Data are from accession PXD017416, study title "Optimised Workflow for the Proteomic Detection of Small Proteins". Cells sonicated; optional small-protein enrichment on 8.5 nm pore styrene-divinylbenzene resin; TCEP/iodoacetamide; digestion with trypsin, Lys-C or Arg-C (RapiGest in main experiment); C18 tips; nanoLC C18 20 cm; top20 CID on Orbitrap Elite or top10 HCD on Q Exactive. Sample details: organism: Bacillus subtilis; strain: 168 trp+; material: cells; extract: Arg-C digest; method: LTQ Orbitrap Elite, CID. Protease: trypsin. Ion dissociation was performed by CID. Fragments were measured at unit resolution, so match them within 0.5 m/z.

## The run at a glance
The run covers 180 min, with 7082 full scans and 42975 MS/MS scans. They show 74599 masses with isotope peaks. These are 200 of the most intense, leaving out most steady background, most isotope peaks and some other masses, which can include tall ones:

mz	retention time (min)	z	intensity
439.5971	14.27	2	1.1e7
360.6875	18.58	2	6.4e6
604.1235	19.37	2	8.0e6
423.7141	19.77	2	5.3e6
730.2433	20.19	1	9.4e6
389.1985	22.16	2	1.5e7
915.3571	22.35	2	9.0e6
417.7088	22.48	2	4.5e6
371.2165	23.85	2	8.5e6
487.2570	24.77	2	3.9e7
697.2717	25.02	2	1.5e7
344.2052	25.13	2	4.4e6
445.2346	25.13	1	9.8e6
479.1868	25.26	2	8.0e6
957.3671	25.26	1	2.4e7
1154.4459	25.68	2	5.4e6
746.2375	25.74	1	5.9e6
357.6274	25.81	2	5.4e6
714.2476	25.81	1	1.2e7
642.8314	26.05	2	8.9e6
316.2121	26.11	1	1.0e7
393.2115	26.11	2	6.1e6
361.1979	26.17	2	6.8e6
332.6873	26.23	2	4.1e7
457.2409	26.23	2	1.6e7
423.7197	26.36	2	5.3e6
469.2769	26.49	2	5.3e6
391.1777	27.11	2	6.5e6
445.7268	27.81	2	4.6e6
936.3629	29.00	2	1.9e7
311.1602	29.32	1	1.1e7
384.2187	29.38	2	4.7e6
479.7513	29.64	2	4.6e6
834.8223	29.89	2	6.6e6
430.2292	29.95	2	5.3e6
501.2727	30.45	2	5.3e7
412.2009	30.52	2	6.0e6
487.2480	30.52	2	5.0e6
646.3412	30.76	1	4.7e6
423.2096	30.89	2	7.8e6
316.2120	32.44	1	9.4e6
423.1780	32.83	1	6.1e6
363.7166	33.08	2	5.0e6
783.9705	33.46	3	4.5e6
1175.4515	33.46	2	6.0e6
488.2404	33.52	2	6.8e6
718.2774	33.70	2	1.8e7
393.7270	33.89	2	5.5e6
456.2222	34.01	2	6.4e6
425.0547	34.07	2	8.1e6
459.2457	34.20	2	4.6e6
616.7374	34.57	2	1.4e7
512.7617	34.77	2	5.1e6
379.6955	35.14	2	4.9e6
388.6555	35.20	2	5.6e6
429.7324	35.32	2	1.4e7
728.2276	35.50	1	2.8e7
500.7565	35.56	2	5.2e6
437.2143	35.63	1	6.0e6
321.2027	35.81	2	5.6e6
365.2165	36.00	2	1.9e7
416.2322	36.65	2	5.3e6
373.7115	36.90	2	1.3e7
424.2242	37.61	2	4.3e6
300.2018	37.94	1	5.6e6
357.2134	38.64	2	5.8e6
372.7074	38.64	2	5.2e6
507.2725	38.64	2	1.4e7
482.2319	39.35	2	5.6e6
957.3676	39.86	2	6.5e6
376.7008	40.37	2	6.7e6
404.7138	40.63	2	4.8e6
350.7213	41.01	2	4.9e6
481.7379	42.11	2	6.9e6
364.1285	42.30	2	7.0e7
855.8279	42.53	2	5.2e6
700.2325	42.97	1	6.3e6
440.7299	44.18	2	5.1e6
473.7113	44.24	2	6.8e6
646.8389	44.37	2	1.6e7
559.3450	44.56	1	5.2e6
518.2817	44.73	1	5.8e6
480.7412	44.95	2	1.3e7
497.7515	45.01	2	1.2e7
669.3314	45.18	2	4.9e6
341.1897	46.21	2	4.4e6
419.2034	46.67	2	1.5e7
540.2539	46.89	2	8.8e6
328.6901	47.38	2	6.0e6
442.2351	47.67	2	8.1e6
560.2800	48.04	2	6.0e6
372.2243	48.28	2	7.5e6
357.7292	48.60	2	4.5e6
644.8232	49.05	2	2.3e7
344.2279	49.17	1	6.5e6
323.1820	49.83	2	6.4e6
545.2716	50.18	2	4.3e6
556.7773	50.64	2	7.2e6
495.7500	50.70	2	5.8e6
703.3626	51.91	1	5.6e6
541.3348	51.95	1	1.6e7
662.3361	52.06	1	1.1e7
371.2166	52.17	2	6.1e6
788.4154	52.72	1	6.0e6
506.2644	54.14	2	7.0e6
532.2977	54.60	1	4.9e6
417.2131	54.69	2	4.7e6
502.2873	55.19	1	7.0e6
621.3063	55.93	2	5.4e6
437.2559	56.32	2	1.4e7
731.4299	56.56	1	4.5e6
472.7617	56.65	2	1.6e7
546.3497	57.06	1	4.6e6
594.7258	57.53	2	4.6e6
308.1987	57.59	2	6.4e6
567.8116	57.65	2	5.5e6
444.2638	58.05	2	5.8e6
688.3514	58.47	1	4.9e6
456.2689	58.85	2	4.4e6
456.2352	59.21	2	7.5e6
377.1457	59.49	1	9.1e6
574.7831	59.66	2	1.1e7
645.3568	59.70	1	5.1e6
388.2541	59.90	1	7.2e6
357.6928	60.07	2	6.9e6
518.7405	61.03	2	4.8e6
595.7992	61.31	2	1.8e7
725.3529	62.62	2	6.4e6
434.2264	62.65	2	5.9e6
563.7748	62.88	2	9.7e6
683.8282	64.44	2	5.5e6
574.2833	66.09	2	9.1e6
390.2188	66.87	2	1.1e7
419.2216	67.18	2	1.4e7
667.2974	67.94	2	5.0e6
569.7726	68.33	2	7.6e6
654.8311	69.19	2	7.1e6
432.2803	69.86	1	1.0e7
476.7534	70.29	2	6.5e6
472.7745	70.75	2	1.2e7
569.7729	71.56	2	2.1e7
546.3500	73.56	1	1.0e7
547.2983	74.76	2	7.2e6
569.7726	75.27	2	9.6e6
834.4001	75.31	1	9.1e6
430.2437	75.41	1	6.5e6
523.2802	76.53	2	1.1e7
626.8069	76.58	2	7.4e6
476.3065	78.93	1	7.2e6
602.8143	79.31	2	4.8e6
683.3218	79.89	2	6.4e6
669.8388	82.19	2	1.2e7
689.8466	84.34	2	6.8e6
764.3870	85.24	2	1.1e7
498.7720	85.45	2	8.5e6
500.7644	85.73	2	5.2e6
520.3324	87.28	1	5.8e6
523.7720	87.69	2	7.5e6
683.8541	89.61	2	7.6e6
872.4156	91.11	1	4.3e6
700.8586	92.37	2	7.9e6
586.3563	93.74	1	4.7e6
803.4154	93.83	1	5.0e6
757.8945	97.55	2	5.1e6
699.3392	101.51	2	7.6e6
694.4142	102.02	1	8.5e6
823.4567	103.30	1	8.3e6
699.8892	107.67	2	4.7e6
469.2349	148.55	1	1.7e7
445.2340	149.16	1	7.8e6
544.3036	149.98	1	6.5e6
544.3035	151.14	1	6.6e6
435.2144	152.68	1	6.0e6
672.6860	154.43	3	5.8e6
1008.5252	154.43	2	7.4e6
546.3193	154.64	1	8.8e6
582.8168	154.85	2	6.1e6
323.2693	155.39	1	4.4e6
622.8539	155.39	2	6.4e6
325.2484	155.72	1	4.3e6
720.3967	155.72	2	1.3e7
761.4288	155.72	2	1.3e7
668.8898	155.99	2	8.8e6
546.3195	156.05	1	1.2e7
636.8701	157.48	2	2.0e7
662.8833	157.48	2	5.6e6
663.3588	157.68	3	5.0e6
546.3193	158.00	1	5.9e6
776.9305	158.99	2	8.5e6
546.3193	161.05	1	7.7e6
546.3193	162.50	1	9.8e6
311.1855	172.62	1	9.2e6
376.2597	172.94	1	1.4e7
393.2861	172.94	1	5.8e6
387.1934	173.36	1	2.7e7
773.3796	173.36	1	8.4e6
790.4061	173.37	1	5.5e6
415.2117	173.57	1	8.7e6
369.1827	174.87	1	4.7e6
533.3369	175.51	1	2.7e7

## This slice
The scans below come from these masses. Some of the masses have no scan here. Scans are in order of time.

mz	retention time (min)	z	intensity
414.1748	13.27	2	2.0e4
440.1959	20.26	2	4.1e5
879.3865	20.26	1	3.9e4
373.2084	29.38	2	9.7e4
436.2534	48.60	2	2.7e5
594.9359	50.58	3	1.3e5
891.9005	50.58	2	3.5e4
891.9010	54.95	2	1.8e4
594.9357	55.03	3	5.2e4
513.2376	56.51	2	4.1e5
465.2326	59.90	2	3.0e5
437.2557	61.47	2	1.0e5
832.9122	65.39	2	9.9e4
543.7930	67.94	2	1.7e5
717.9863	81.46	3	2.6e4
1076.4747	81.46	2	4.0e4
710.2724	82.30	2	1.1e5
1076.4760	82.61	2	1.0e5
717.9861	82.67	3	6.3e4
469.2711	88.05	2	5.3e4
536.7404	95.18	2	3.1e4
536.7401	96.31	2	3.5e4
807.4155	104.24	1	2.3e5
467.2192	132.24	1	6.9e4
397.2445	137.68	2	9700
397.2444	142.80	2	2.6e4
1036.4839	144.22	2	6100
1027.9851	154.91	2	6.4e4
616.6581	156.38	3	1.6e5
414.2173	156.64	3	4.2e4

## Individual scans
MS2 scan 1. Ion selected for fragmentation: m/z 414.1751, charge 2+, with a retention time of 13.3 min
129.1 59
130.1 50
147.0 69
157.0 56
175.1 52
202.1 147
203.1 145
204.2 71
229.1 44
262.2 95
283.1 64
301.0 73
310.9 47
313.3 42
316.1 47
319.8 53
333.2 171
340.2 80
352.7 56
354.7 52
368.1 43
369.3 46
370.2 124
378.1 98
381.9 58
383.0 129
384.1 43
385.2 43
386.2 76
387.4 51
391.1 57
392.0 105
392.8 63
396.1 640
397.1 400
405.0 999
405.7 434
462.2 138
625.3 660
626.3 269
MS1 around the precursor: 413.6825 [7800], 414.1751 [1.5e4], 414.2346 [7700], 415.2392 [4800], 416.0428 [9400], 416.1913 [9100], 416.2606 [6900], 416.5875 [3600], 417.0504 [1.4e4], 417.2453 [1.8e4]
ID: SN[+0.9840]YEADK [95%]
Fragment assignments:
129.1 59 y1-H2O
130.1 50 unassigned
147.0 69 y1
157.0 56 unassigned
175.1 52 a2
202.1 147 unassigned
203.1 145 b2
204.2 71 unassigned
229.1 44 unassigned
262.2 95 y2
283.1 64 unassigned
301.0 73 unassigned
310.9 47 unassigned
313.3 42 unassigned
316.1 47 y3-NH3
319.8 53 unassigned
333.2 171 y3
340.2 80 unassigned
352.7 56 unassigned
354.7 52 unassigned
368.1 43 unassigned
369.3 46 unassigned
370.2 124 unassigned
378.1 98 unassigned
381.9 58 unassigned
383.0 129 unassigned
384.1 43 unassigned
385.2 43 unassigned
386.2 76 unassigned
387.4 51 unassigned
391.1 57 unassigned
392.0 105 unassigned
392.8 63 unassigned
396.1 640 unassigned
397.1 400 unassigned
405.0 999 precursor-H2O++
405.7 434 unassigned
462.2 138 y4
625.3 660 y5
626.3 269 y5 13C

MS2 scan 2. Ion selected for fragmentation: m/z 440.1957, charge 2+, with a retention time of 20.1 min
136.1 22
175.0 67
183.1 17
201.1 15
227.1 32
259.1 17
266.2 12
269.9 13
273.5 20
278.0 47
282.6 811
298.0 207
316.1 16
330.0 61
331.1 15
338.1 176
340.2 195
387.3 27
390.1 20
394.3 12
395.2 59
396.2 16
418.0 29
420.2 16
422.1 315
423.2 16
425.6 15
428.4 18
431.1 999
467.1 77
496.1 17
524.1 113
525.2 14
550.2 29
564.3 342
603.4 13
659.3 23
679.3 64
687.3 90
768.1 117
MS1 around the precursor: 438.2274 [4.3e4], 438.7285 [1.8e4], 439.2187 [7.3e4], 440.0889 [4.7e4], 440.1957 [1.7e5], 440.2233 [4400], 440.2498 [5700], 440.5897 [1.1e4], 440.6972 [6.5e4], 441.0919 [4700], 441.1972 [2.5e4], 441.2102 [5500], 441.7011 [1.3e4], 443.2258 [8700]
ID: EADPEYR [99%]
Fragment assignments:
136.1 22 immonium Y
175.0 67 y1
183.1 17 unassigned
201.1 15 unassigned
227.1 32 unassigned
259.1 17 unassigned
266.2 12 unassigned
269.9 13 unassigned
273.5 20 unassigned
278.0 47 unassigned
282.6 811 y4++
298.0 207 b3-H2O
316.1 16 unassigned
330.0 61 unassigned
331.1 15 unassigned
338.1 176 y2
340.2 195 y5++
387.3 27 unassigned
390.1 20 unassigned
394.3 12 unassigned
395.2 59 b4-H2O
396.2 16 b4-H2O 13C
418.0 29 unassigned
420.2 16 unassigned
422.1 315 unassigned
423.2 16 unassigned
425.6 15 unassigned
428.4 18 unassigned
431.1 999 precursor-H2O++
467.1 77 y3
496.1 17 unassigned
524.1 113 b5-H2O
525.2 14 b5-H2O 13C
550.2 29 unassigned
564.3 342 y4
603.4 13 unassigned
659.3 23 unassigned
679.3 64 y5
687.3 90 b6-H2O
768.1 117 unassigned

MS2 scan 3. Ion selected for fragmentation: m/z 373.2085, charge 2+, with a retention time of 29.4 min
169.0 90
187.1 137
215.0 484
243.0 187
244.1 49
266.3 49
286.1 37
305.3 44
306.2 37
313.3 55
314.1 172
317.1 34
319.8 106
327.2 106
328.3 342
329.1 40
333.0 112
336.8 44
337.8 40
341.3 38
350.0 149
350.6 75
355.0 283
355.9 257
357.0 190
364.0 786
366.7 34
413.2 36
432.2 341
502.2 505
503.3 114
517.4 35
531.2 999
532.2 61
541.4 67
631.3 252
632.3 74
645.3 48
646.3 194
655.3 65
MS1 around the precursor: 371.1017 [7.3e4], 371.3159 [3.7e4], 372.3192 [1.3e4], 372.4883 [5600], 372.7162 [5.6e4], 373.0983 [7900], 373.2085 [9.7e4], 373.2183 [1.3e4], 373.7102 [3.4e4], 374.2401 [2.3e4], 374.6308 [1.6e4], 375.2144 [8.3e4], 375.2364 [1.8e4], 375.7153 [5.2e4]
ID: VDVVKGE [99%]
Fragment assignments:
169.0 90 unassigned
187.1 137 a2
215.0 484 b2
243.0 187 unassigned
244.1 49 unassigned
266.3 49 y5++
286.1 37 a3
305.3 44 unassigned
306.2 37 unassigned
313.3 55 unassigned
314.1 172 b3
317.1 34 unassigned
319.8 106 unassigned
327.2 106 unassigned
328.3 342 unassigned
329.1 40 unassigned
333.0 112 y3
336.8 44 unassigned
337.8 40 unassigned
341.3 38 unassigned
350.0 149 unassigned
350.6 75 unassigned
355.0 283 unassigned
355.9 257 unassigned
357.0 190 unassigned
364.0 786 precursor-H2O++
366.7 34 unassigned
413.2 36 b4
432.2 341 y4
502.2 505 unassigned
503.3 114 unassigned
517.4 35 unassigned
531.2 999 y5
532.2 61 y5 13C
541.4 67 b5
631.3 252 unassigned
632.3 74 unassigned
645.3 48 unassigned
646.3 194 y6
655.3 65 unassigned

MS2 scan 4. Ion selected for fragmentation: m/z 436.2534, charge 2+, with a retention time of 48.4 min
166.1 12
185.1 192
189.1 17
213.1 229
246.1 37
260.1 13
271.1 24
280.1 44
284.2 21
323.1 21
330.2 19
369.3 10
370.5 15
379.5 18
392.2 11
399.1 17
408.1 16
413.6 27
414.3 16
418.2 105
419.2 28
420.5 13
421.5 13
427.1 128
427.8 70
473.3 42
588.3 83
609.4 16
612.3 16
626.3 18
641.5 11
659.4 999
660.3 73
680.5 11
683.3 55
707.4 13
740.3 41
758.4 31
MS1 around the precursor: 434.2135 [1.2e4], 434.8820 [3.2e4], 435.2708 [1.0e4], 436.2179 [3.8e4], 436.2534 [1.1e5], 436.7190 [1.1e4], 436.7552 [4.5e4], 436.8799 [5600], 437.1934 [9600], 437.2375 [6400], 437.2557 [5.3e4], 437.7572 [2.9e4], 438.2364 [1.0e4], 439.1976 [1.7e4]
ID: LVADNIAR [99%]
Fragment assignments:
166.1 12 unassigned
185.1 192 a2
189.1 17 unassigned
213.1 229 b2
246.1 37 y2
260.1 13 unassigned
271.1 24 unassigned
280.1 44 unassigned
284.2 21 b3
323.1 21 unassigned
330.2 19 unassigned
369.3 10 unassigned
370.5 15 unassigned
379.5 18 unassigned
392.2 11 unassigned
399.1 17 unassigned
408.1 16 unassigned
413.6 27 unassigned
414.3 16 unassigned
418.2 105 unassigned
419.2 28 unassigned
420.5 13 unassigned
421.5 13 unassigned
427.1 128 precursor-H2O++
427.8 70 unassigned
473.3 42 y4
588.3 83 y5
609.4 16 unassigned
612.3 16 unassigned
626.3 18 unassigned
641.5 11 unassigned
659.4 999 y6
660.3 73 y6 13C
680.5 11 unassigned
683.3 55 unassigned
707.4 13 unassigned
740.3 41 y7-H2O
758.4 31 y7

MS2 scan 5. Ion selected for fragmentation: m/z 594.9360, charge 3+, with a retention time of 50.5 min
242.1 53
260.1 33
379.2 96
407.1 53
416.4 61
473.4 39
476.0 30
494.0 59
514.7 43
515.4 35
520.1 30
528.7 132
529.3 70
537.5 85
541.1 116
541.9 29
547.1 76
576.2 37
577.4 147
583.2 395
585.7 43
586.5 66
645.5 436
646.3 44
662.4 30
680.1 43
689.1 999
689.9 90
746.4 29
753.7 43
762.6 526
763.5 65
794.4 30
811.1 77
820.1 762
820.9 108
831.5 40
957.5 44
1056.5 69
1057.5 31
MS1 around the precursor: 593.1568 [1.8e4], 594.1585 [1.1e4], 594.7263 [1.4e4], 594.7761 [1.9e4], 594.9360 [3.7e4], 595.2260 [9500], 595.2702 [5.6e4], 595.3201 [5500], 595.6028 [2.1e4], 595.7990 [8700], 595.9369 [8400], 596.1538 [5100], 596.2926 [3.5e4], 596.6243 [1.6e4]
ID: GSDFSSEQNPSHVYTK [90%]
Fragment assignments:
242.1 53 b3-H2O
260.1 33 b3
379.2 96 a4
407.1 53 b4
416.4 61 y7++
473.4 39 y8++
476.0 30 unassigned
494.0 59 b5
514.7 43 unassigned
515.4 35 unassigned
520.1 30 unassigned
528.7 132 y9-H2O++ or y9-NH3++
529.3 70 unassigned
537.5 85 y9++
541.1 116 y14-H2O+++
541.9 29 unassigned
547.1 76 unassigned
576.2 37 unassigned
577.4 147 unassigned
583.2 395 unassigned
585.7 43 unassigned
586.5 66 unassigned
645.5 436 y11++
646.3 44 unassigned
662.4 30 unassigned
680.1 43 unassigned
689.1 999 y12++
689.9 90 unassigned
746.4 29 unassigned
753.7 43 unassigned
762.6 526 y13++
763.5 65 unassigned
794.4 30 unassigned
811.1 77 unassigned
820.1 762 y14++
820.9 108 unassigned
831.5 40 y7
957.5 44 unassigned
1056.5 69 y9-NH3
1057.5 31 y9-NH3 13C

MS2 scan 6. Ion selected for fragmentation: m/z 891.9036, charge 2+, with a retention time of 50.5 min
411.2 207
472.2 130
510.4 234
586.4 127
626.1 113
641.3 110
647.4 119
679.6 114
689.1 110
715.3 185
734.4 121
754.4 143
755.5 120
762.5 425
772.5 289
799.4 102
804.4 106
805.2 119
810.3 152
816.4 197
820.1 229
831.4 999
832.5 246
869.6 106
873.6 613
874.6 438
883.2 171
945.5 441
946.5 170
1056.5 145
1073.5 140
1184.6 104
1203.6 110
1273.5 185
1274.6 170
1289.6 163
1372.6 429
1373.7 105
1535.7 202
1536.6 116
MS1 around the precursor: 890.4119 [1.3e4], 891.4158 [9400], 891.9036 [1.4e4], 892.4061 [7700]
Same neutral mass as scan 5, at another charge and at about the same time. Recurring here: scan 5's y7, y12++, y13++ and y14++.
ID: GSDFSSEQNPSHVYTK [99%]
Fragment assignments:
411.2 207 y3
472.2 130 unassigned
510.4 234 y4
586.4 127 unassigned
626.1 113 unassigned
641.3 110 unassigned
647.4 119 y5
679.6 114 unassigned
689.1 110 y12++
715.3 185 unassigned
734.4 121 y6
754.4 143 unassigned
755.5 120 unassigned
762.5 425 y13++
772.5 289 unassigned
799.4 102 unassigned
804.4 106 unassigned
805.2 119 unassigned
810.3 152 unassigned
816.4 197 unassigned
820.1 229 y14++
831.4 999 y7
832.5 246 y7 13C
869.6 106 unassigned
873.6 613 unassigned
874.6 438 unassigned
883.2 171 unassigned
945.5 441 y8
946.5 170 y8 13C
1056.5 145 y9-NH3
1073.5 140 y9
1184.6 104 y10-H2O
1203.6 110 unassigned
1273.5 185 b12
1274.6 170 b12 13C
1289.6 163 y11
1372.6 429 b13
1373.7 105 b13 13C
1535.7 202 b14
1536.6 116 b14 13C

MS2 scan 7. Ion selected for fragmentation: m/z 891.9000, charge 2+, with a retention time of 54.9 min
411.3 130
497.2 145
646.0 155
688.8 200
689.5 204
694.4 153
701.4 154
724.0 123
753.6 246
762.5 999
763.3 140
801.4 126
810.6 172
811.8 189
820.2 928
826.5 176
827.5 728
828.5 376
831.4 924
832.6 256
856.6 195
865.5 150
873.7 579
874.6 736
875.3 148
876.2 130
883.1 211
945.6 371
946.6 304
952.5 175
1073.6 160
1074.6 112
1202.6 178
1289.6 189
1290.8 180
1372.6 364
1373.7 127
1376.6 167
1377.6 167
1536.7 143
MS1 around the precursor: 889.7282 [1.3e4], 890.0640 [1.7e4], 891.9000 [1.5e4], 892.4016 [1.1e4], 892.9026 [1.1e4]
The same neutral mass as scan 5, at another charge, but 4 min later. The peaks in common include that scan's y7, y12++ and y13++.
ID: GSDFSSEQNPSHVYTK [99%]
Fragment assignments:
411.3 130 y3
497.2 145 unassigned
646.0 155 unassigned
688.8 200 y12++
689.5 204 unassigned
694.4 153 unassigned
701.4 154 unassigned
724.0 123 unassigned
753.6 246 unassigned
762.5 999 y13++
763.3 140 unassigned
801.4 126 unassigned
810.6 172 unassigned
811.8 189 unassigned
820.2 928 y14++ or b8-H2O
826.5 176 unassigned
827.5 728 unassigned
828.5 376 unassigned
831.4 924 y7
832.6 256 y7 13C
856.6 195 unassigned
865.5 150 unassigned
873.7 579 unassigned
874.6 736 unassigned
875.3 148 unassigned
876.2 130 unassigned
883.1 211 precursor-H2O++
945.6 371 y8
946.6 304 unassigned
952.5 175 b9
1073.6 160 y9
1074.6 112 y9 13C
1202.6 178 y10
1289.6 189 y11
1290.8 180 y11 13C
1372.6 364 b13
1373.7 127 b13 13C
1376.6 167 y12
1377.6 167 y12 13C
1536.7 143 unassigned

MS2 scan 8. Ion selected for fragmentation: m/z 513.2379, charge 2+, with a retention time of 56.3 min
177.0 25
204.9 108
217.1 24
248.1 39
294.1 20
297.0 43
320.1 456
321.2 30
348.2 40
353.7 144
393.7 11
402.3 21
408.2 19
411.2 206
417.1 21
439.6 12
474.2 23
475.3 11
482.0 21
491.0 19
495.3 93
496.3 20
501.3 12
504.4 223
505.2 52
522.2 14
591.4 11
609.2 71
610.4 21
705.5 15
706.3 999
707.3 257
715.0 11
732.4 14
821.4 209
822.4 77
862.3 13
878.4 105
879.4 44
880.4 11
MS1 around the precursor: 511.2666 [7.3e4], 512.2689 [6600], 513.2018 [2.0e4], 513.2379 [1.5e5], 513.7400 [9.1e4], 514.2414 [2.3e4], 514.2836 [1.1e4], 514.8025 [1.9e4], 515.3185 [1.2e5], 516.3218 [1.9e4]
ID: FGDPSNNFK [99%]
Fragment assignments:
177.0 25 a2
204.9 108 b2
217.1 24 unassigned
248.1 39 unassigned
294.1 20 y2
297.0 43 unassigned
320.1 456 b3
321.2 30 unassigned
348.2 40 unassigned
353.7 144 y6++
393.7 11 unassigned
402.3 21 y7-H2O++
408.2 19 y3
411.2 206 y7++
417.1 21 b4
439.6 12 unassigned
474.2 23 unassigned
475.3 11 unassigned
482.0 21 unassigned
491.0 19 unassigned
495.3 93 unassigned
496.3 20 unassigned
501.3 12 unassigned
504.4 223 precursor-H2O++
505.2 52 unassigned
522.2 14 unassigned
591.4 11 unassigned
609.2 71 y5
610.4 21 y5 13C
705.5 15 unassigned
706.3 999 y6
707.3 257 y6 13C
715.0 11 unassigned
732.4 14 unassigned
821.4 209 y7
822.4 77 y7 13C
862.3 13 b8-NH3
878.4 105 y8
879.4 44 b8
880.4 11 b8 13C

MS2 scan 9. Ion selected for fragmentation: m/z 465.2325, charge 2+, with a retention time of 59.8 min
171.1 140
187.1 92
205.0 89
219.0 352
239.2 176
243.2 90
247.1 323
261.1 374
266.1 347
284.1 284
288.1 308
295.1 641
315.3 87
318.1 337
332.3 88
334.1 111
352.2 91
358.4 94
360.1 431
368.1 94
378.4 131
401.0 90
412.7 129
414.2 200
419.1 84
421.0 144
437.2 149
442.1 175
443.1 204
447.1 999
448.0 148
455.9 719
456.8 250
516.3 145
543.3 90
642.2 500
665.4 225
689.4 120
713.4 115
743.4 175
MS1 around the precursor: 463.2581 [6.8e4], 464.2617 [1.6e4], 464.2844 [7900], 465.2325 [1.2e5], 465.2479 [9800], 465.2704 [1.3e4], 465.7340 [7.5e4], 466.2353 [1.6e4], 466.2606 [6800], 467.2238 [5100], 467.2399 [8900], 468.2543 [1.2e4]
ID: GENIEVTPA [98%]
Fragment assignments:
171.1 140 unassigned
187.1 92 y2 or b2
205.0 89 unassigned
219.0 352 unassigned
239.2 176 unassigned
243.2 90 unassigned
247.1 323 unassigned
261.1 374 unassigned
266.1 347 unassigned
284.1 284 b3-NH3
288.1 308 y3
295.1 641 unassigned
315.3 87 unassigned
318.1 337 unassigned
332.3 88 unassigned
334.1 111 unassigned
352.2 91 unassigned
358.4 94 unassigned
360.1 431 unassigned
368.1 94 unassigned
378.4 131 unassigned
401.0 90 unassigned
412.7 129 unassigned
414.2 200 b4
419.1 84 unassigned
421.0 144 unassigned
437.2 149 unassigned
442.1 175 unassigned
443.1 204 unassigned
447.1 999 unassigned
448.0 148 unassigned
455.9 719 precursor-H2O++
456.8 250 unassigned
516.3 145 y5
543.3 90 b5
642.2 500 b6
665.4 225 unassigned
689.4 120 unassigned
713.4 115 unassigned
743.4 175 y7

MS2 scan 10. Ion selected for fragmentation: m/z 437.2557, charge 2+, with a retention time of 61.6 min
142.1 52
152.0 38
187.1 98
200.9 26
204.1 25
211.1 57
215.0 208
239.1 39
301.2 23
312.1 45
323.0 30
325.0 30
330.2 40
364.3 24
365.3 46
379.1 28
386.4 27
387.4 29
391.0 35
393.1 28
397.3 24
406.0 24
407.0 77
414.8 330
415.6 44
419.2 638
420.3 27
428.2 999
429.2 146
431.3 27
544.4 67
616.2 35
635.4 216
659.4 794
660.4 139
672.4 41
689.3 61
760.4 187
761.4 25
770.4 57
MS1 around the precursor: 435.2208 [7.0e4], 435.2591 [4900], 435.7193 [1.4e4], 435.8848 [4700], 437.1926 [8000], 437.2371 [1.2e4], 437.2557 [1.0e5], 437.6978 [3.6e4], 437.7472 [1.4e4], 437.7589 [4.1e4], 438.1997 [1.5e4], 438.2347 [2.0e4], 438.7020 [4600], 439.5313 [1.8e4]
ID: LTDINIGK [99%]
Fragment assignments:
142.1 52 unassigned
152.0 38 unassigned
187.1 98 a2 or y2-NH3
200.9 26 unassigned
204.1 25 y2
211.1 57 unassigned
215.0 208 b2
239.1 39 unassigned
301.2 23 unassigned
312.1 45 b3-H2O
323.0 30 unassigned
325.0 30 unassigned
330.2 40 unassigned
364.3 24 unassigned
365.3 46 unassigned
379.1 28 unassigned
386.4 27 unassigned
387.4 29 unassigned
391.0 35 unassigned
393.1 28 unassigned
397.3 24 unassigned
406.0 24 unassigned
407.0 77 unassigned
414.8 330 unassigned
415.6 44 unassigned
419.2 638 unassigned
420.3 27 unassigned
428.2 999 precursor-H2O++
429.2 146 unassigned
431.3 27 y4
544.4 67 y5
616.2 35 unassigned
635.4 216 unassigned
659.4 794 y6
660.4 139 y6 13C
672.4 41 unassigned
689.3 61 unassigned
760.4 187 y7
761.4 25 y7 13C
770.4 57 unassigned

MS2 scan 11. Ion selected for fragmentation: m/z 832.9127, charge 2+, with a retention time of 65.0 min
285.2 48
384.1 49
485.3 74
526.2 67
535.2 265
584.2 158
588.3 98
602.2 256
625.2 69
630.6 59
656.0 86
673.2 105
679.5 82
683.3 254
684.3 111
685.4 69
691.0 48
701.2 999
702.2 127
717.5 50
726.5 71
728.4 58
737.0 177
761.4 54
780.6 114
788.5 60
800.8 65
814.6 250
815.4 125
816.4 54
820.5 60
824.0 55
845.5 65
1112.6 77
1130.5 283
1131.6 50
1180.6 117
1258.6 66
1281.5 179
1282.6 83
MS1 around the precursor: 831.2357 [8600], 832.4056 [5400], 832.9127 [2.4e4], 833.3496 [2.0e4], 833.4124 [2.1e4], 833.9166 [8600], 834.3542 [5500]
ID: NVAVTSTM[+15.9949]GPGVKVDSS [99%]
Fragment assignments:
285.2 48 b3
384.1 49 b4
485.3 74 b5
526.2 67 unassigned
535.2 265 y5
584.2 158 unassigned
588.3 98 unassigned
602.2 256 unassigned
625.2 69 unassigned
630.6 59 unassigned
656.0 86 unassigned
673.2 105 b7
679.5 82 b14++
683.3 254 unassigned
684.3 111 unassigned
685.4 69 unassigned
691.0 48 y14++
701.2 999 unassigned
702.2 127 unassigned
717.5 50 y15-H2O++
726.5 71 y15++
728.4 58 unassigned
737.0 177 b15++
761.4 54 unassigned
780.6 114 b16++
788.5 60 y8
800.8 65 unassigned
814.6 250 unassigned
815.4 125 unassigned
816.4 54 unassigned
820.5 60 b8
824.0 55 precursor-H2O++
845.5 65 y9
1112.6 77 b12-H2O
1130.5 283 b12
1131.6 50 b12 13C
1180.6 117 y12
1258.6 66 b13
1281.5 179 y13
1282.6 83 y13 13C

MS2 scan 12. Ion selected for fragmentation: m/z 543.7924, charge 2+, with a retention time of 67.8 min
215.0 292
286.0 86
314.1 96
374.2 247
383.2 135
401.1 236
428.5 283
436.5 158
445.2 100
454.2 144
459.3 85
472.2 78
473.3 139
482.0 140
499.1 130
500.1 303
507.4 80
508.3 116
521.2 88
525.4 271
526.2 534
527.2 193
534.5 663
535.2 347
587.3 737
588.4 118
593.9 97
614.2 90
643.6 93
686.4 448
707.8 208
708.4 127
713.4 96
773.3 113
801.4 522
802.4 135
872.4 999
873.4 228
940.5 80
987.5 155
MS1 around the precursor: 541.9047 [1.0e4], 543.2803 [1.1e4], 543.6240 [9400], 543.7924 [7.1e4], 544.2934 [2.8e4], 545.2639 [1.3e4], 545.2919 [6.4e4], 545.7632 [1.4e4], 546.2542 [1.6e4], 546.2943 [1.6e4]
ID: VDADVNVNLK [99%]
Fragment assignments:
215.0 292 b2
286.0 86 b3
314.1 96 unassigned
374.2 247 y3
383.2 135 b4-H2O
401.1 236 b4
428.5 283 unassigned
436.5 158 unassigned
445.2 100 unassigned
454.2 144 unassigned
459.3 85 unassigned
472.2 78 a5
473.3 139 y4
482.0 140 unassigned
499.1 130 unassigned
500.1 303 b5
507.4 80 unassigned
508.3 116 unassigned
521.2 88 unassigned
525.4 271 unassigned
526.2 534 unassigned
527.2 193 unassigned
534.5 663 precursor-H2O++
535.2 347 unassigned
587.3 737 y5
588.4 118 y5 13C
593.9 97 unassigned
614.2 90 b6
643.6 93 unassigned
686.4 448 y6
707.8 208 unassigned
708.4 127 unassigned
713.4 96 b7
773.3 113 unassigned
801.4 522 y7
802.4 135 y7 13C
872.4 999 y8
873.4 228 y8 13C
940.5 80 b9
987.5 155 y9

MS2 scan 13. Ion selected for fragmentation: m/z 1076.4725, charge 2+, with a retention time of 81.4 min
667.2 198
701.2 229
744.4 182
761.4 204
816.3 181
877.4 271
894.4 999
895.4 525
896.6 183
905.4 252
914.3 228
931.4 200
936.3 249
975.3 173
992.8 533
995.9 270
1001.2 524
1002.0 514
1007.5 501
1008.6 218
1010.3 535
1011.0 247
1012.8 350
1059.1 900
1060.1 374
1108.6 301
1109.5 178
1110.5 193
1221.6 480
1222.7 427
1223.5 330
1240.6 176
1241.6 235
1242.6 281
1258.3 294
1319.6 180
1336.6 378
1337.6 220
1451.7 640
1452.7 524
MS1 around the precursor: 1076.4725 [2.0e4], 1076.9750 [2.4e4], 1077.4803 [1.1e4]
ID: AGGGTNNEDDLTLGGKEQNFD [90%]
Fragment assignments:
667.2 198 unassigned
701.2 229 b8
744.4 182 unassigned
761.4 204 unassigned
816.3 181 b9
877.4 271 y8-NH3
894.4 999 y8
895.4 525 y8 13C
896.6 183 unassigned
905.4 252 unassigned
914.3 228 b10-NH3
931.4 200 b10
936.3 249 unassigned
975.3 173 unassigned
992.8 533 unassigned
995.9 270 unassigned
1001.2 524 unassigned
1002.0 514 unassigned
1007.5 501 y9
1008.6 218 y9 13C
1010.3 535 unassigned
1011.0 247 unassigned
1012.8 350 y19++
1059.1 900 unassigned
1060.1 374 unassigned
1108.6 301 y10
1109.5 178 y10 13C
1110.5 193 unassigned
1221.6 480 y11
1222.7 427 y11 13C
1223.5 330 unassigned
1240.6 176 b13-H2O
1241.6 235 b13-NH3
1242.6 281 unassigned
1258.3 294 unassigned
1319.6 180 y12-NH3
1336.6 378 y12
1337.6 220 y12 13C
1451.7 640 y13
1452.7 524 y13 13C

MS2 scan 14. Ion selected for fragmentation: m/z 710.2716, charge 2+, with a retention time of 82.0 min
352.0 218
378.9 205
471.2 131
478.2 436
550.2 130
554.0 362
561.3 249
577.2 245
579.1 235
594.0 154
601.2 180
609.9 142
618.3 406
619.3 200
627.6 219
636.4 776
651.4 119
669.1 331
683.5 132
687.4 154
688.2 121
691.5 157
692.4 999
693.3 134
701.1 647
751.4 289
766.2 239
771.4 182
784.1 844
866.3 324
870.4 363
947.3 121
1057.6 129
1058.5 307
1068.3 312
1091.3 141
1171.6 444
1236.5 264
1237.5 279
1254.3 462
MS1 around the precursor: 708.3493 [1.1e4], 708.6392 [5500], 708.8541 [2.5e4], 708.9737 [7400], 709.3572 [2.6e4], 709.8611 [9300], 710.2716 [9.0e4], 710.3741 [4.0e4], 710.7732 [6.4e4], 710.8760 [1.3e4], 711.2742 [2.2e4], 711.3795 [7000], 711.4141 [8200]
ID: TLNSGYDDSDWM[+15.9949] [99%]
Fragment assignments:
352.0 218 y2
378.9 205 unassigned
471.2 131 unassigned
478.2 436 unassigned
550.2 130 unassigned
554.0 362 y4
561.3 249 unassigned
577.2 245 unassigned
579.1 235 unassigned
594.0 154 unassigned
601.2 180 unassigned
609.9 142 unassigned
618.3 406 unassigned
619.3 200 unassigned
627.6 219 unassigned
636.4 776 b6
651.4 119 unassigned
669.1 331 y5
683.5 132 unassigned
687.4 154 unassigned
688.2 121 unassigned
691.5 157 unassigned
692.4 999 unassigned
693.3 134 unassigned
701.1 647 precursor-H2O++
751.4 289 b7
766.2 239 y6-H2O
771.4 182 unassigned
784.1 844 y6
866.3 324 b8
870.4 363 unassigned
947.3 121 y7
1057.6 129 unassigned
1058.5 307 unassigned
1068.3 312 b10
1091.3 141 y9
1171.6 444 unassigned
1236.5 264 b11-H2O
1237.5 279 b11-NH3
1254.3 462 b11

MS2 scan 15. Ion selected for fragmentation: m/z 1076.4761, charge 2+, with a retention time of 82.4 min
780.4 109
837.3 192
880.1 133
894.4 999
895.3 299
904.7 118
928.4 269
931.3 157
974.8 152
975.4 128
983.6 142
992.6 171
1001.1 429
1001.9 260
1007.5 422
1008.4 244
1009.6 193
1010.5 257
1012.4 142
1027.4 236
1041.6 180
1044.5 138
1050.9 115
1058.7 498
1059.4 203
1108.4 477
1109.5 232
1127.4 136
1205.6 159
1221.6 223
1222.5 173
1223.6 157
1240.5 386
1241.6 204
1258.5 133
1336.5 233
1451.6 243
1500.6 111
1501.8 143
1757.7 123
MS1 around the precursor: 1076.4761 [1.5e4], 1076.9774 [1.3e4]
The same precursor as scan 13. The peaks in common include that scan's b10, y8, y9, y10, y11, y12, y13 and y19++.
ID: AGGGTNNEDDLTLGGKEQNFD [99%]
Fragment assignments:
780.4 109 y6
837.3 192 y7
880.1 133 unassigned
894.4 999 y8
895.3 299 y8 13C
904.7 118 unassigned
928.4 269 unassigned
931.3 157 b10
974.8 152 unassigned
975.4 128 unassigned
983.6 142 unassigned
992.6 171 unassigned
1001.1 429 b20-H2O++
1001.9 260 unassigned
1007.5 422 y9
1008.4 244 y9 13C
1009.6 193 unassigned
1010.5 257 unassigned
1012.4 142 y19++
1027.4 236 b11-NH3
1041.6 180 unassigned
1044.5 138 b11
1050.9 115 unassigned
1058.7 498 unassigned
1059.4 203 unassigned
1108.4 477 y10
1109.5 232 y10 13C
1127.4 136 b12-H2O
1205.6 159 unassigned
1221.6 223 y11
1222.5 173 y11 13C
1223.6 157 unassigned
1240.5 386 b13-H2O
1241.6 204 b13-H2O 13C
1258.5 133 b13
1336.5 233 y12
1451.6 243 y13
1500.6 111 b16
1501.8 143 unassigned
1757.7 123 b18

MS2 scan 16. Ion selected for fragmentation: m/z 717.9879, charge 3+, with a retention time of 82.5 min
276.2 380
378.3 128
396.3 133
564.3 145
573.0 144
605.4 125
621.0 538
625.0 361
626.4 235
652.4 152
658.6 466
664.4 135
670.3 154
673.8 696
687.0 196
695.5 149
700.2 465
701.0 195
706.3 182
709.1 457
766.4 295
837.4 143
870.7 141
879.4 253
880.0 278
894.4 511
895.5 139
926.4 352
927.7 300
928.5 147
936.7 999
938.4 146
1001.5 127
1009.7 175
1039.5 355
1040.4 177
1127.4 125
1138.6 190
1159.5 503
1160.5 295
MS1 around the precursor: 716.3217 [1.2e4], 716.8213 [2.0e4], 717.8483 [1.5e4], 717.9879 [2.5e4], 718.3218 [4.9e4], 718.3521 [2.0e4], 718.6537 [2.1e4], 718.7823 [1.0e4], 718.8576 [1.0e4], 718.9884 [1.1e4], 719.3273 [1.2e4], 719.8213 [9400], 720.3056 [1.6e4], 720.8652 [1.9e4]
ID: AGGGTNNEDDLTLGGKEQNFD [90%]
Fragment assignments:
276.2 380 unassigned
378.3 128 unassigned
396.3 133 unassigned
564.3 145 b12-H2O++
573.0 144 unassigned
605.4 125 unassigned
621.0 538 b13-H2O++
625.0 361 unassigned
626.4 235 unassigned
652.4 152 y5
658.6 466 b14++
664.4 135 unassigned
670.3 154 unassigned
673.8 696 unassigned
687.0 196 b15++
695.5 149 unassigned
700.2 465 unassigned
701.0 195 unassigned
706.3 182 unassigned
709.1 457 unassigned
766.4 295 unassigned
837.4 143 y7
870.7 141 b18-H2O++
879.4 253 b18++
880.0 278 unassigned
894.4 511 y8
895.5 139 y8 13C
926.4 352 unassigned
927.7 300 b19-H2O++
928.5 147 unassigned
936.7 999 b19++
938.4 146 unassigned
1001.5 127 unassigned
1009.7 175 unassigned
1039.5 355 unassigned
1040.4 177 unassigned
1127.4 125 b12-H2O
1138.6 190 unassigned
1159.5 503 unassigned
1160.5 295 unassigned

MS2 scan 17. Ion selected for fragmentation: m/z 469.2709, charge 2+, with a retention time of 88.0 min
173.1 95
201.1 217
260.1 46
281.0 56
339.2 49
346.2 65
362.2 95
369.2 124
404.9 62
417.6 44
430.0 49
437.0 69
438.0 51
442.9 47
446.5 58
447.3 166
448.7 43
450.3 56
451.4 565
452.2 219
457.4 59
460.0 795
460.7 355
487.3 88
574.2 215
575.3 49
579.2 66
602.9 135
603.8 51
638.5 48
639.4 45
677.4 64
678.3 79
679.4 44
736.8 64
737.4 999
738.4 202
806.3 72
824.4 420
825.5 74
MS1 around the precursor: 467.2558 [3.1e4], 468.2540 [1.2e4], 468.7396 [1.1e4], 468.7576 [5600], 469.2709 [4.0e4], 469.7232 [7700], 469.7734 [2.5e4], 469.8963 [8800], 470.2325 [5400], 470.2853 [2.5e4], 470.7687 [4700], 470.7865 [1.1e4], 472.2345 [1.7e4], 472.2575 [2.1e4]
ID: ISYSLNIK [99%]
Fragment assignments:
173.1 95 a2
201.1 217 b2
260.1 46 y2
281.0 56 unassigned
339.2 49 unassigned
346.2 65 b3-H2O
362.2 95 unassigned
369.2 124 y6++
404.9 62 unassigned
417.6 44 unassigned
430.0 49 unassigned
437.0 69 unassigned
438.0 51 unassigned
442.9 47 unassigned
446.5 58 unassigned
447.3 166 unassigned
448.7 43 unassigned
450.3 56 unassigned
451.4 565 unassigned
452.2 219 unassigned
457.4 59 unassigned
460.0 795 precursor-H2O++
460.7 355 unassigned
487.3 88 y4
574.2 215 y5
575.3 49 y5 13C
579.2 66 unassigned
602.9 135 unassigned
603.8 51 unassigned
638.5 48 unassigned
639.4 45 unassigned
677.4 64 unassigned
678.3 79 b6
679.4 44 b6 13C
736.8 64 unassigned
737.4 999 y6
738.4 202 y6 13C
806.3 72 unassigned
824.4 420 y7
825.5 74 y7 13C

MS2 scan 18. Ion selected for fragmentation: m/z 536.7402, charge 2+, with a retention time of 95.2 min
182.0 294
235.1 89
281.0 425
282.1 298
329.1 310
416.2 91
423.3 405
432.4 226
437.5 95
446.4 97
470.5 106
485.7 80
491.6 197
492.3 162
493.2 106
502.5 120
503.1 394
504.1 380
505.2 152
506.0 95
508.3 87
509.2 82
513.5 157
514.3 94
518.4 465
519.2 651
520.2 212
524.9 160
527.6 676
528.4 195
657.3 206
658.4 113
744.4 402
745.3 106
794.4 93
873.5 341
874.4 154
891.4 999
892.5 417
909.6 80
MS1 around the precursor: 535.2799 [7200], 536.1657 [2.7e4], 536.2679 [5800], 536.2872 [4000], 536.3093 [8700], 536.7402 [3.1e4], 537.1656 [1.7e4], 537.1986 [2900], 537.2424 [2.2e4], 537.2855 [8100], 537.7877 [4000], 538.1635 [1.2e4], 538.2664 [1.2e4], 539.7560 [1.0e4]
ID: YDQHLSFY [99%]
Fragment assignments:
182.0 294 y1
235.1 89 unassigned
281.0 425 unassigned
282.1 298 unassigned
329.1 310 y2
416.2 91 y3
423.3 405 unassigned
432.4 226 unassigned
437.5 95 unassigned
446.4 97 b7++ or y7-H2O++
470.5 106 unassigned
485.7 80 unassigned
491.6 197 unassigned
492.3 162 unassigned
493.2 106 unassigned
502.5 120 unassigned
503.1 394 unassigned
504.1 380 unassigned
505.2 152 unassigned
506.0 95 unassigned
508.3 87 unassigned
509.2 82 unassigned
513.5 157 unassigned
514.3 94 unassigned
518.4 465 unassigned
519.2 651 unassigned
520.2 212 unassigned
524.9 160 unassigned
527.6 676 precursor-H2O++
528.4 195 unassigned
657.3 206 b5
658.4 113 b5 13C
744.4 402 b6
745.3 106 b6 13C
794.4 93 y6
873.5 341 unassigned
874.4 154 unassigned
891.4 999 b7
892.5 417 b7 13C
909.6 80 y7

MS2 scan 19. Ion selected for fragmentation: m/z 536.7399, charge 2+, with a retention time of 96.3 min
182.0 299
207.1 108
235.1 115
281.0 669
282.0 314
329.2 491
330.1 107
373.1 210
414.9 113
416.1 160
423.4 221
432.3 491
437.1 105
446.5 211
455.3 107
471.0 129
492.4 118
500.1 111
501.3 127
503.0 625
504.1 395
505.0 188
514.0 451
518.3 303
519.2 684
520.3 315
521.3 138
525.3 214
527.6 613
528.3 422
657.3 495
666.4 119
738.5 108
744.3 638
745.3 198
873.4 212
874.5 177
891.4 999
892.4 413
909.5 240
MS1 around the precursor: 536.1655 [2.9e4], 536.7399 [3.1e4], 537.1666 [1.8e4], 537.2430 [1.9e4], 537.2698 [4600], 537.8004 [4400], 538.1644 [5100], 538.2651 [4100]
The same precursor as scan 18. The peaks in common include that scan's b5, b6, b7, y1, y2, y3 and y7.
ID: YDQHLSFY [99%]
Fragment assignments:
182.0 299 y1
207.1 108 unassigned
235.1 115 unassigned
281.0 669 unassigned
282.0 314 unassigned
329.2 491 y2
330.1 107 unassigned
373.1 210 unassigned
414.9 113 unassigned
416.1 160 y3
423.4 221 unassigned
432.3 491 unassigned
437.1 105 unassigned
446.5 211 unassigned
455.3 107 y7++
471.0 129 unassigned
492.4 118 unassigned
500.1 111 unassigned
501.3 127 unassigned
503.0 625 unassigned
504.1 395 unassigned
505.0 188 unassigned
514.0 451 unassigned
518.3 303 unassigned
519.2 684 unassigned
520.3 315 unassigned
521.3 138 unassigned
525.3 214 unassigned
527.6 613 precursor-H2O++
528.3 422 unassigned
657.3 495 b5
666.4 119 y5
738.5 108 unassigned
744.3 638 b6
745.3 198 b6 13C
873.4 212 b7-H2O
874.5 177 unassigned
891.4 999 b7
892.4 413 b7 13C
909.5 240 y7

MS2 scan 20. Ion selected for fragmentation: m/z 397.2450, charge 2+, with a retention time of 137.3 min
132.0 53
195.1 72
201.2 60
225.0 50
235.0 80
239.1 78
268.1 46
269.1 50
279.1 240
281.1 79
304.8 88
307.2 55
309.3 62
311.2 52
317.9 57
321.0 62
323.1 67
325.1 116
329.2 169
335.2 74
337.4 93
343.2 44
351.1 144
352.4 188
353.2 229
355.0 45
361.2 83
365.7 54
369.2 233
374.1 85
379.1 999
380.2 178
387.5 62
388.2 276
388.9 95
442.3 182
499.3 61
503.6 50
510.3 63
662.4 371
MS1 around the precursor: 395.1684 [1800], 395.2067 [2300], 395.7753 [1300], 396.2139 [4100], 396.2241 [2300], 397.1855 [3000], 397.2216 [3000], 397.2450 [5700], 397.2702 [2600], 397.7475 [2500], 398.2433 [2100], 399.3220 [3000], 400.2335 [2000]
ID: KSILGYL [90%]
Fragment assignments:
132.0 53 y1
195.1 72 unassigned
201.2 60 unassigned
225.0 50 unassigned
235.0 80 unassigned
239.1 78 unassigned
268.1 46 unassigned
269.1 50 unassigned
279.1 240 unassigned
281.1 79 unassigned
304.8 88 unassigned
307.2 55 unassigned
309.3 62 unassigned
311.2 52 b3-H2O
317.9 57 unassigned
321.0 62 unassigned
323.1 67 unassigned
325.1 116 unassigned
329.2 169 b3
335.2 74 unassigned
337.4 93 unassigned
343.2 44 unassigned
351.1 144 unassigned
352.4 188 y3
353.2 229 unassigned
355.0 45 unassigned
361.2 83 unassigned
365.7 54 unassigned
369.2 233 unassigned
374.1 85 unassigned
379.1 999 unassigned
380.2 178 unassigned
387.5 62 unassigned
388.2 276 precursor-H2O++
388.9 95 unassigned
442.3 182 b4
499.3 61 b5
503.6 50 unassigned
510.3 63 unassigned
662.4 371 b6

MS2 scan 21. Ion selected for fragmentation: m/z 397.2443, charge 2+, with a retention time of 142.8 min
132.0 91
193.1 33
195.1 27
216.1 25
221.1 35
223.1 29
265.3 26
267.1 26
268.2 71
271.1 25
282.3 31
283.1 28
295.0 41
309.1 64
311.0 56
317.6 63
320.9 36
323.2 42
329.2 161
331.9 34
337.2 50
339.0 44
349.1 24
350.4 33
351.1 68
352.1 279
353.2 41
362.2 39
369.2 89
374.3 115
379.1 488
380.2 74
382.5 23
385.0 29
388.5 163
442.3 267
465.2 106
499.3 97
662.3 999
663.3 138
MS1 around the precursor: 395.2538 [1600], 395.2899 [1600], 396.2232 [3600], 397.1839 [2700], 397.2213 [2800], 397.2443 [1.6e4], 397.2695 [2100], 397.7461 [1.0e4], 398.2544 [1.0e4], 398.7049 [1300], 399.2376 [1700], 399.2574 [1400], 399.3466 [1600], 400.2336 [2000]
Same precursor as scan 20, but 5 min later. Recurring here: scan 20's b3, b4, b5, b6, y1 and y3.
ID: KSILGYL [98%]
Fragment assignments:
132.0 91 y1
193.1 33 unassigned
195.1 27 unassigned
216.1 25 b2
221.1 35 unassigned
223.1 29 unassigned
265.3 26 unassigned
267.1 26 unassigned
268.2 71 unassigned
271.1 25 unassigned
282.3 31 unassigned
283.1 28 unassigned
295.0 41 y2
309.1 64 unassigned
311.0 56 unassigned
317.6 63 unassigned
320.9 36 unassigned
323.2 42 unassigned
329.2 161 b3
331.9 34 unassigned
337.2 50 unassigned
339.0 44 unassigned
349.1 24 unassigned
350.4 33 unassigned
351.1 68 unassigned
352.1 279 y3
353.2 41 y3 13C
362.2 39 unassigned
369.2 89 unassigned
374.3 115 unassigned
379.1 488 unassigned
380.2 74 unassigned
382.5 23 unassigned
385.0 29 unassigned
388.5 163 precursor-H2O++
442.3 267 b4
465.2 106 y4
499.3 97 b5
662.3 999 b6
663.3 138 b6 13C

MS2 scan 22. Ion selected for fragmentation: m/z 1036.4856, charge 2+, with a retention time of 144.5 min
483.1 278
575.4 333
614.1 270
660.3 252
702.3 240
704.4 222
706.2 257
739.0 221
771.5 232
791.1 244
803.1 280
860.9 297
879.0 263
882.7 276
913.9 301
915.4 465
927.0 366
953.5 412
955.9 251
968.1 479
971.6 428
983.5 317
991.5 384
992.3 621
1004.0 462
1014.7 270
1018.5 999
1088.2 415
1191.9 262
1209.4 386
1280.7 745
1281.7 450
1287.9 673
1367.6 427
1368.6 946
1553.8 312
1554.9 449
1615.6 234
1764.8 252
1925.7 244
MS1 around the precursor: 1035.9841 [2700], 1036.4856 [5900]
ID: SGSNTAWSPQGM[+15.9949]IYEGLTR with an M+1 precursor [60%]
Fragment assignments:
483.1 278 unassigned
575.4 333 y5
614.1 270 unassigned
660.3 252 unassigned
702.3 240 unassigned
704.4 222 b7
706.2 257 unassigned
739.0 221 unassigned
771.5 232 unassigned
791.1 244 b8
803.1 280 unassigned
860.9 297 unassigned
879.0 263 unassigned
882.7 276 unassigned
913.9 301 unassigned
915.4 465 unassigned
927.0 366 unassigned
953.5 412 unassigned
955.9 251 unassigned
968.1 479 unassigned
971.6 428 unassigned
983.5 317 unassigned
991.5 384 unassigned
992.3 621 y18++
1004.0 462 unassigned
1014.7 270 unassigned
1018.5 999 unassigned
1088.2 415 unassigned
1191.9 262 unassigned
1209.4 386 unassigned
1280.7 745 y11
1281.7 450 y11 13C
1287.9 673 unassigned
1367.6 427 y12
1368.6 946 unassigned
1553.8 312 y13
1554.9 449 unassigned
1615.6 234 unassigned
1764.8 252 unassigned
1925.7 244 unassigned

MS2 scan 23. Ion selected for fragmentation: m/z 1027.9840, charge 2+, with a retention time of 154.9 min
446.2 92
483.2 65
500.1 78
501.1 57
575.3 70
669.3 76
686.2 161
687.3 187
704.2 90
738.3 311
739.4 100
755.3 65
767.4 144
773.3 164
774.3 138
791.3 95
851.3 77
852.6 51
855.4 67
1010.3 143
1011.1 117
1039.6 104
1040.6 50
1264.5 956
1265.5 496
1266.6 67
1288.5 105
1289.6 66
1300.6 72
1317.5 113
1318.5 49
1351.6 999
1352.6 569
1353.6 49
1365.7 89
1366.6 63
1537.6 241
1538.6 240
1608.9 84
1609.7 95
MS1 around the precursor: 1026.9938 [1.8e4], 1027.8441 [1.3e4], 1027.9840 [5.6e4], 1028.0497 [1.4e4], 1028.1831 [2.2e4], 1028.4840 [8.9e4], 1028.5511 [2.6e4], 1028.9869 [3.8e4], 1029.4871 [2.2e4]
ID: SGSNTAWSPQGMIYEGLTR [99%]
Fragment assignments:
446.2 92 y4
483.2 65 unassigned
500.1 78 b6-H2O
501.1 57 unassigned
575.3 70 y5
669.3 76 unassigned
686.2 161 b7-H2O
687.3 187 b7-NH3
704.2 90 b7
738.3 311 y6
739.4 100 y6 13C
755.3 65 unassigned
767.4 144 unassigned
773.3 164 b8-H2O
774.3 138 unassigned
791.3 95 b8
851.3 77 y7
852.6 51 unassigned
855.4 67 y15++
1010.3 143 unassigned
1011.1 117 unassigned
1039.6 104 y9
1040.6 50 y9 13C
1264.5 956 y11
1265.5 496 y11 13C
1266.6 67 unassigned
1288.5 105 unassigned
1289.6 66 unassigned
1300.6 72 b13-NH3
1317.5 113 b13
1318.5 49 b13 13C
1351.6 999 y12
1352.6 569 y12 13C
1353.6 49 unassigned
1365.7 89 unassigned
1366.6 63 unassigned
1537.6 241 y13
1538.6 240 y13 13C
1608.9 84 y14
1609.7 95 b15

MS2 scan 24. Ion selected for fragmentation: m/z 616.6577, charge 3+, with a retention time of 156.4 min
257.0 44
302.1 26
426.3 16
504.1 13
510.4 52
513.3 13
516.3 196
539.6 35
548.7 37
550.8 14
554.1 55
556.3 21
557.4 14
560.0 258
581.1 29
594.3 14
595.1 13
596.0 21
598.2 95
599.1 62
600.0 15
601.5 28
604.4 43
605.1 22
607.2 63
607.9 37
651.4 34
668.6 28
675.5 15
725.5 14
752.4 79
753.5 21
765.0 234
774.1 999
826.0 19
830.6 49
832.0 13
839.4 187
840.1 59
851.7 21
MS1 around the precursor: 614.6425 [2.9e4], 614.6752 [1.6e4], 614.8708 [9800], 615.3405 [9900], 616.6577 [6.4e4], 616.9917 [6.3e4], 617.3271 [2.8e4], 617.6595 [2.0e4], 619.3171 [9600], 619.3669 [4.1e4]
ID: GLMPNPKTGTVTFEVEK [99%]
Fragment assignments:
257.0 44 unassigned
302.1 26 b3
426.3 16 unassigned
504.1 13 unassigned
510.4 52 unassigned
513.3 13 unassigned
516.3 196 y14+++
539.6 35 unassigned
548.7 37 b11++
550.8 14 unassigned
554.1 55 unassigned
556.3 21 unassigned
557.4 14 unassigned
560.0 258 y15+++
581.1 29 unassigned
594.3 14 unassigned
595.1 13 unassigned
596.0 21 unassigned
598.2 95 unassigned
599.1 62 unassigned
600.0 15 unassigned
601.5 28 unassigned
604.4 43 unassigned
605.1 22 unassigned
607.2 63 unassigned
607.9 37 unassigned
651.4 34 y5
668.6 28 y12++
675.5 15 unassigned
725.5 14 unassigned
752.4 79 y6
753.5 21 y6 13C
765.0 234 y14-H2O++
774.1 999 y14++
826.0 19 unassigned
830.6 49 unassigned
832.0 13 unassigned
839.4 187 b8 or y15++
840.1 59 unassigned
851.7 21 unassigned

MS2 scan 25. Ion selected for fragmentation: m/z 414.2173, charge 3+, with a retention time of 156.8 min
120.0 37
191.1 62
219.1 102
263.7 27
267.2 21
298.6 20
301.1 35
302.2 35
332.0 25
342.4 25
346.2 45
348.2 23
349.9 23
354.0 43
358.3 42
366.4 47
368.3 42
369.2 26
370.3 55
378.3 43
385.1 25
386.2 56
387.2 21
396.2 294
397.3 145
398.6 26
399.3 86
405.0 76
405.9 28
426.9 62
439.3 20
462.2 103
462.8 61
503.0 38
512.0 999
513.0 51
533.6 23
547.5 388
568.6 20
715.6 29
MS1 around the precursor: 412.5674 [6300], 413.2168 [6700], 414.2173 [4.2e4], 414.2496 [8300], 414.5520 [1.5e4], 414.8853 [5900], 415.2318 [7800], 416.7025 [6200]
ID: FAVAHYLYEK [99%]
Fragment assignments:
120.0 37 unassigned
191.1 62 a2
219.1 102 b2
263.7 27 b5++
267.2 21 unassigned
298.6 20 unassigned
301.1 35 unassigned
302.2 35 unassigned
332.0 25 unassigned
342.4 25 unassigned
346.2 45 unassigned
348.2 23 unassigned
349.9 23 unassigned
354.0 43 unassigned
358.3 42 y5++
366.4 47 unassigned
368.3 42 unassigned
369.2 26 unassigned
370.3 55 unassigned
378.3 43 unassigned
385.1 25 unassigned
386.2 56 unassigned
387.2 21 unassigned
396.2 294 unassigned
397.3 145 unassigned
398.6 26 unassigned
399.3 86 unassigned
405.0 76 unassigned
405.9 28 unassigned
426.9 62 y6++
439.3 20 y3
462.2 103 y7++
462.8 61 unassigned
503.0 38 unassigned
512.0 999 y8++
513.0 51 unassigned
533.6 23 unassigned
547.5 388 y9++
568.6 20 unassigned
715.6 29 unassigned

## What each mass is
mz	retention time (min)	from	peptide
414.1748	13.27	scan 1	SN[+0.9840]YEADK
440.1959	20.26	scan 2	EADPEYR
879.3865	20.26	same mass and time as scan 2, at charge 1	EADPEYR
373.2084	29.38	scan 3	VDVVKGE
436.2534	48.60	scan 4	LVADNIAR
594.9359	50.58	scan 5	GSDFSSEQNPSHVYTK
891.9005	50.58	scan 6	GSDFSSEQNPSHVYTK
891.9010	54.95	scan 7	GSDFSSEQNPSHVYTK
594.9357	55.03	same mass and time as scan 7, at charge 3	GSDFSSEQNPSHVYTK
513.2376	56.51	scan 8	FGDPSNNFK
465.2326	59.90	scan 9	GENIEVTPA
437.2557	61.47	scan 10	LTDINIGK
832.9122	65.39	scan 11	NVAVTSTM[+15.9949]GPGVKVDSS
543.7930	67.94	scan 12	VDADVNVNLK
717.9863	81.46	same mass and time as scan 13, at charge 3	AGGGTNNEDDLTLGGKEQNFD
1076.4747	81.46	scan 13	AGGGTNNEDDLTLGGKEQNFD
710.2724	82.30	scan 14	TLNSGYDDSDWM[+15.9949]
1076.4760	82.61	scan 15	AGGGTNNEDDLTLGGKEQNFD
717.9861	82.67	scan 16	AGGGTNNEDDLTLGGKEQNFD
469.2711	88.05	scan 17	ISYSLNIK
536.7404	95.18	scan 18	YDQHLSFY
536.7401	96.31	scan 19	YDQHLSFY
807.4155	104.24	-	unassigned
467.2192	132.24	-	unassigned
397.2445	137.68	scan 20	KSILGYL
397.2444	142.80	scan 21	KSILGYL
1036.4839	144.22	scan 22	SGSNTAWSPQGM[+15.9949]IYEGLTR with an M+1 precursor (uncertain)
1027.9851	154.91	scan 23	SGSNTAWSPQGMIYEGLTR
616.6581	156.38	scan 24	GLMPNPKTGTVTFEVEK
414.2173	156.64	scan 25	FAVAHYLYEK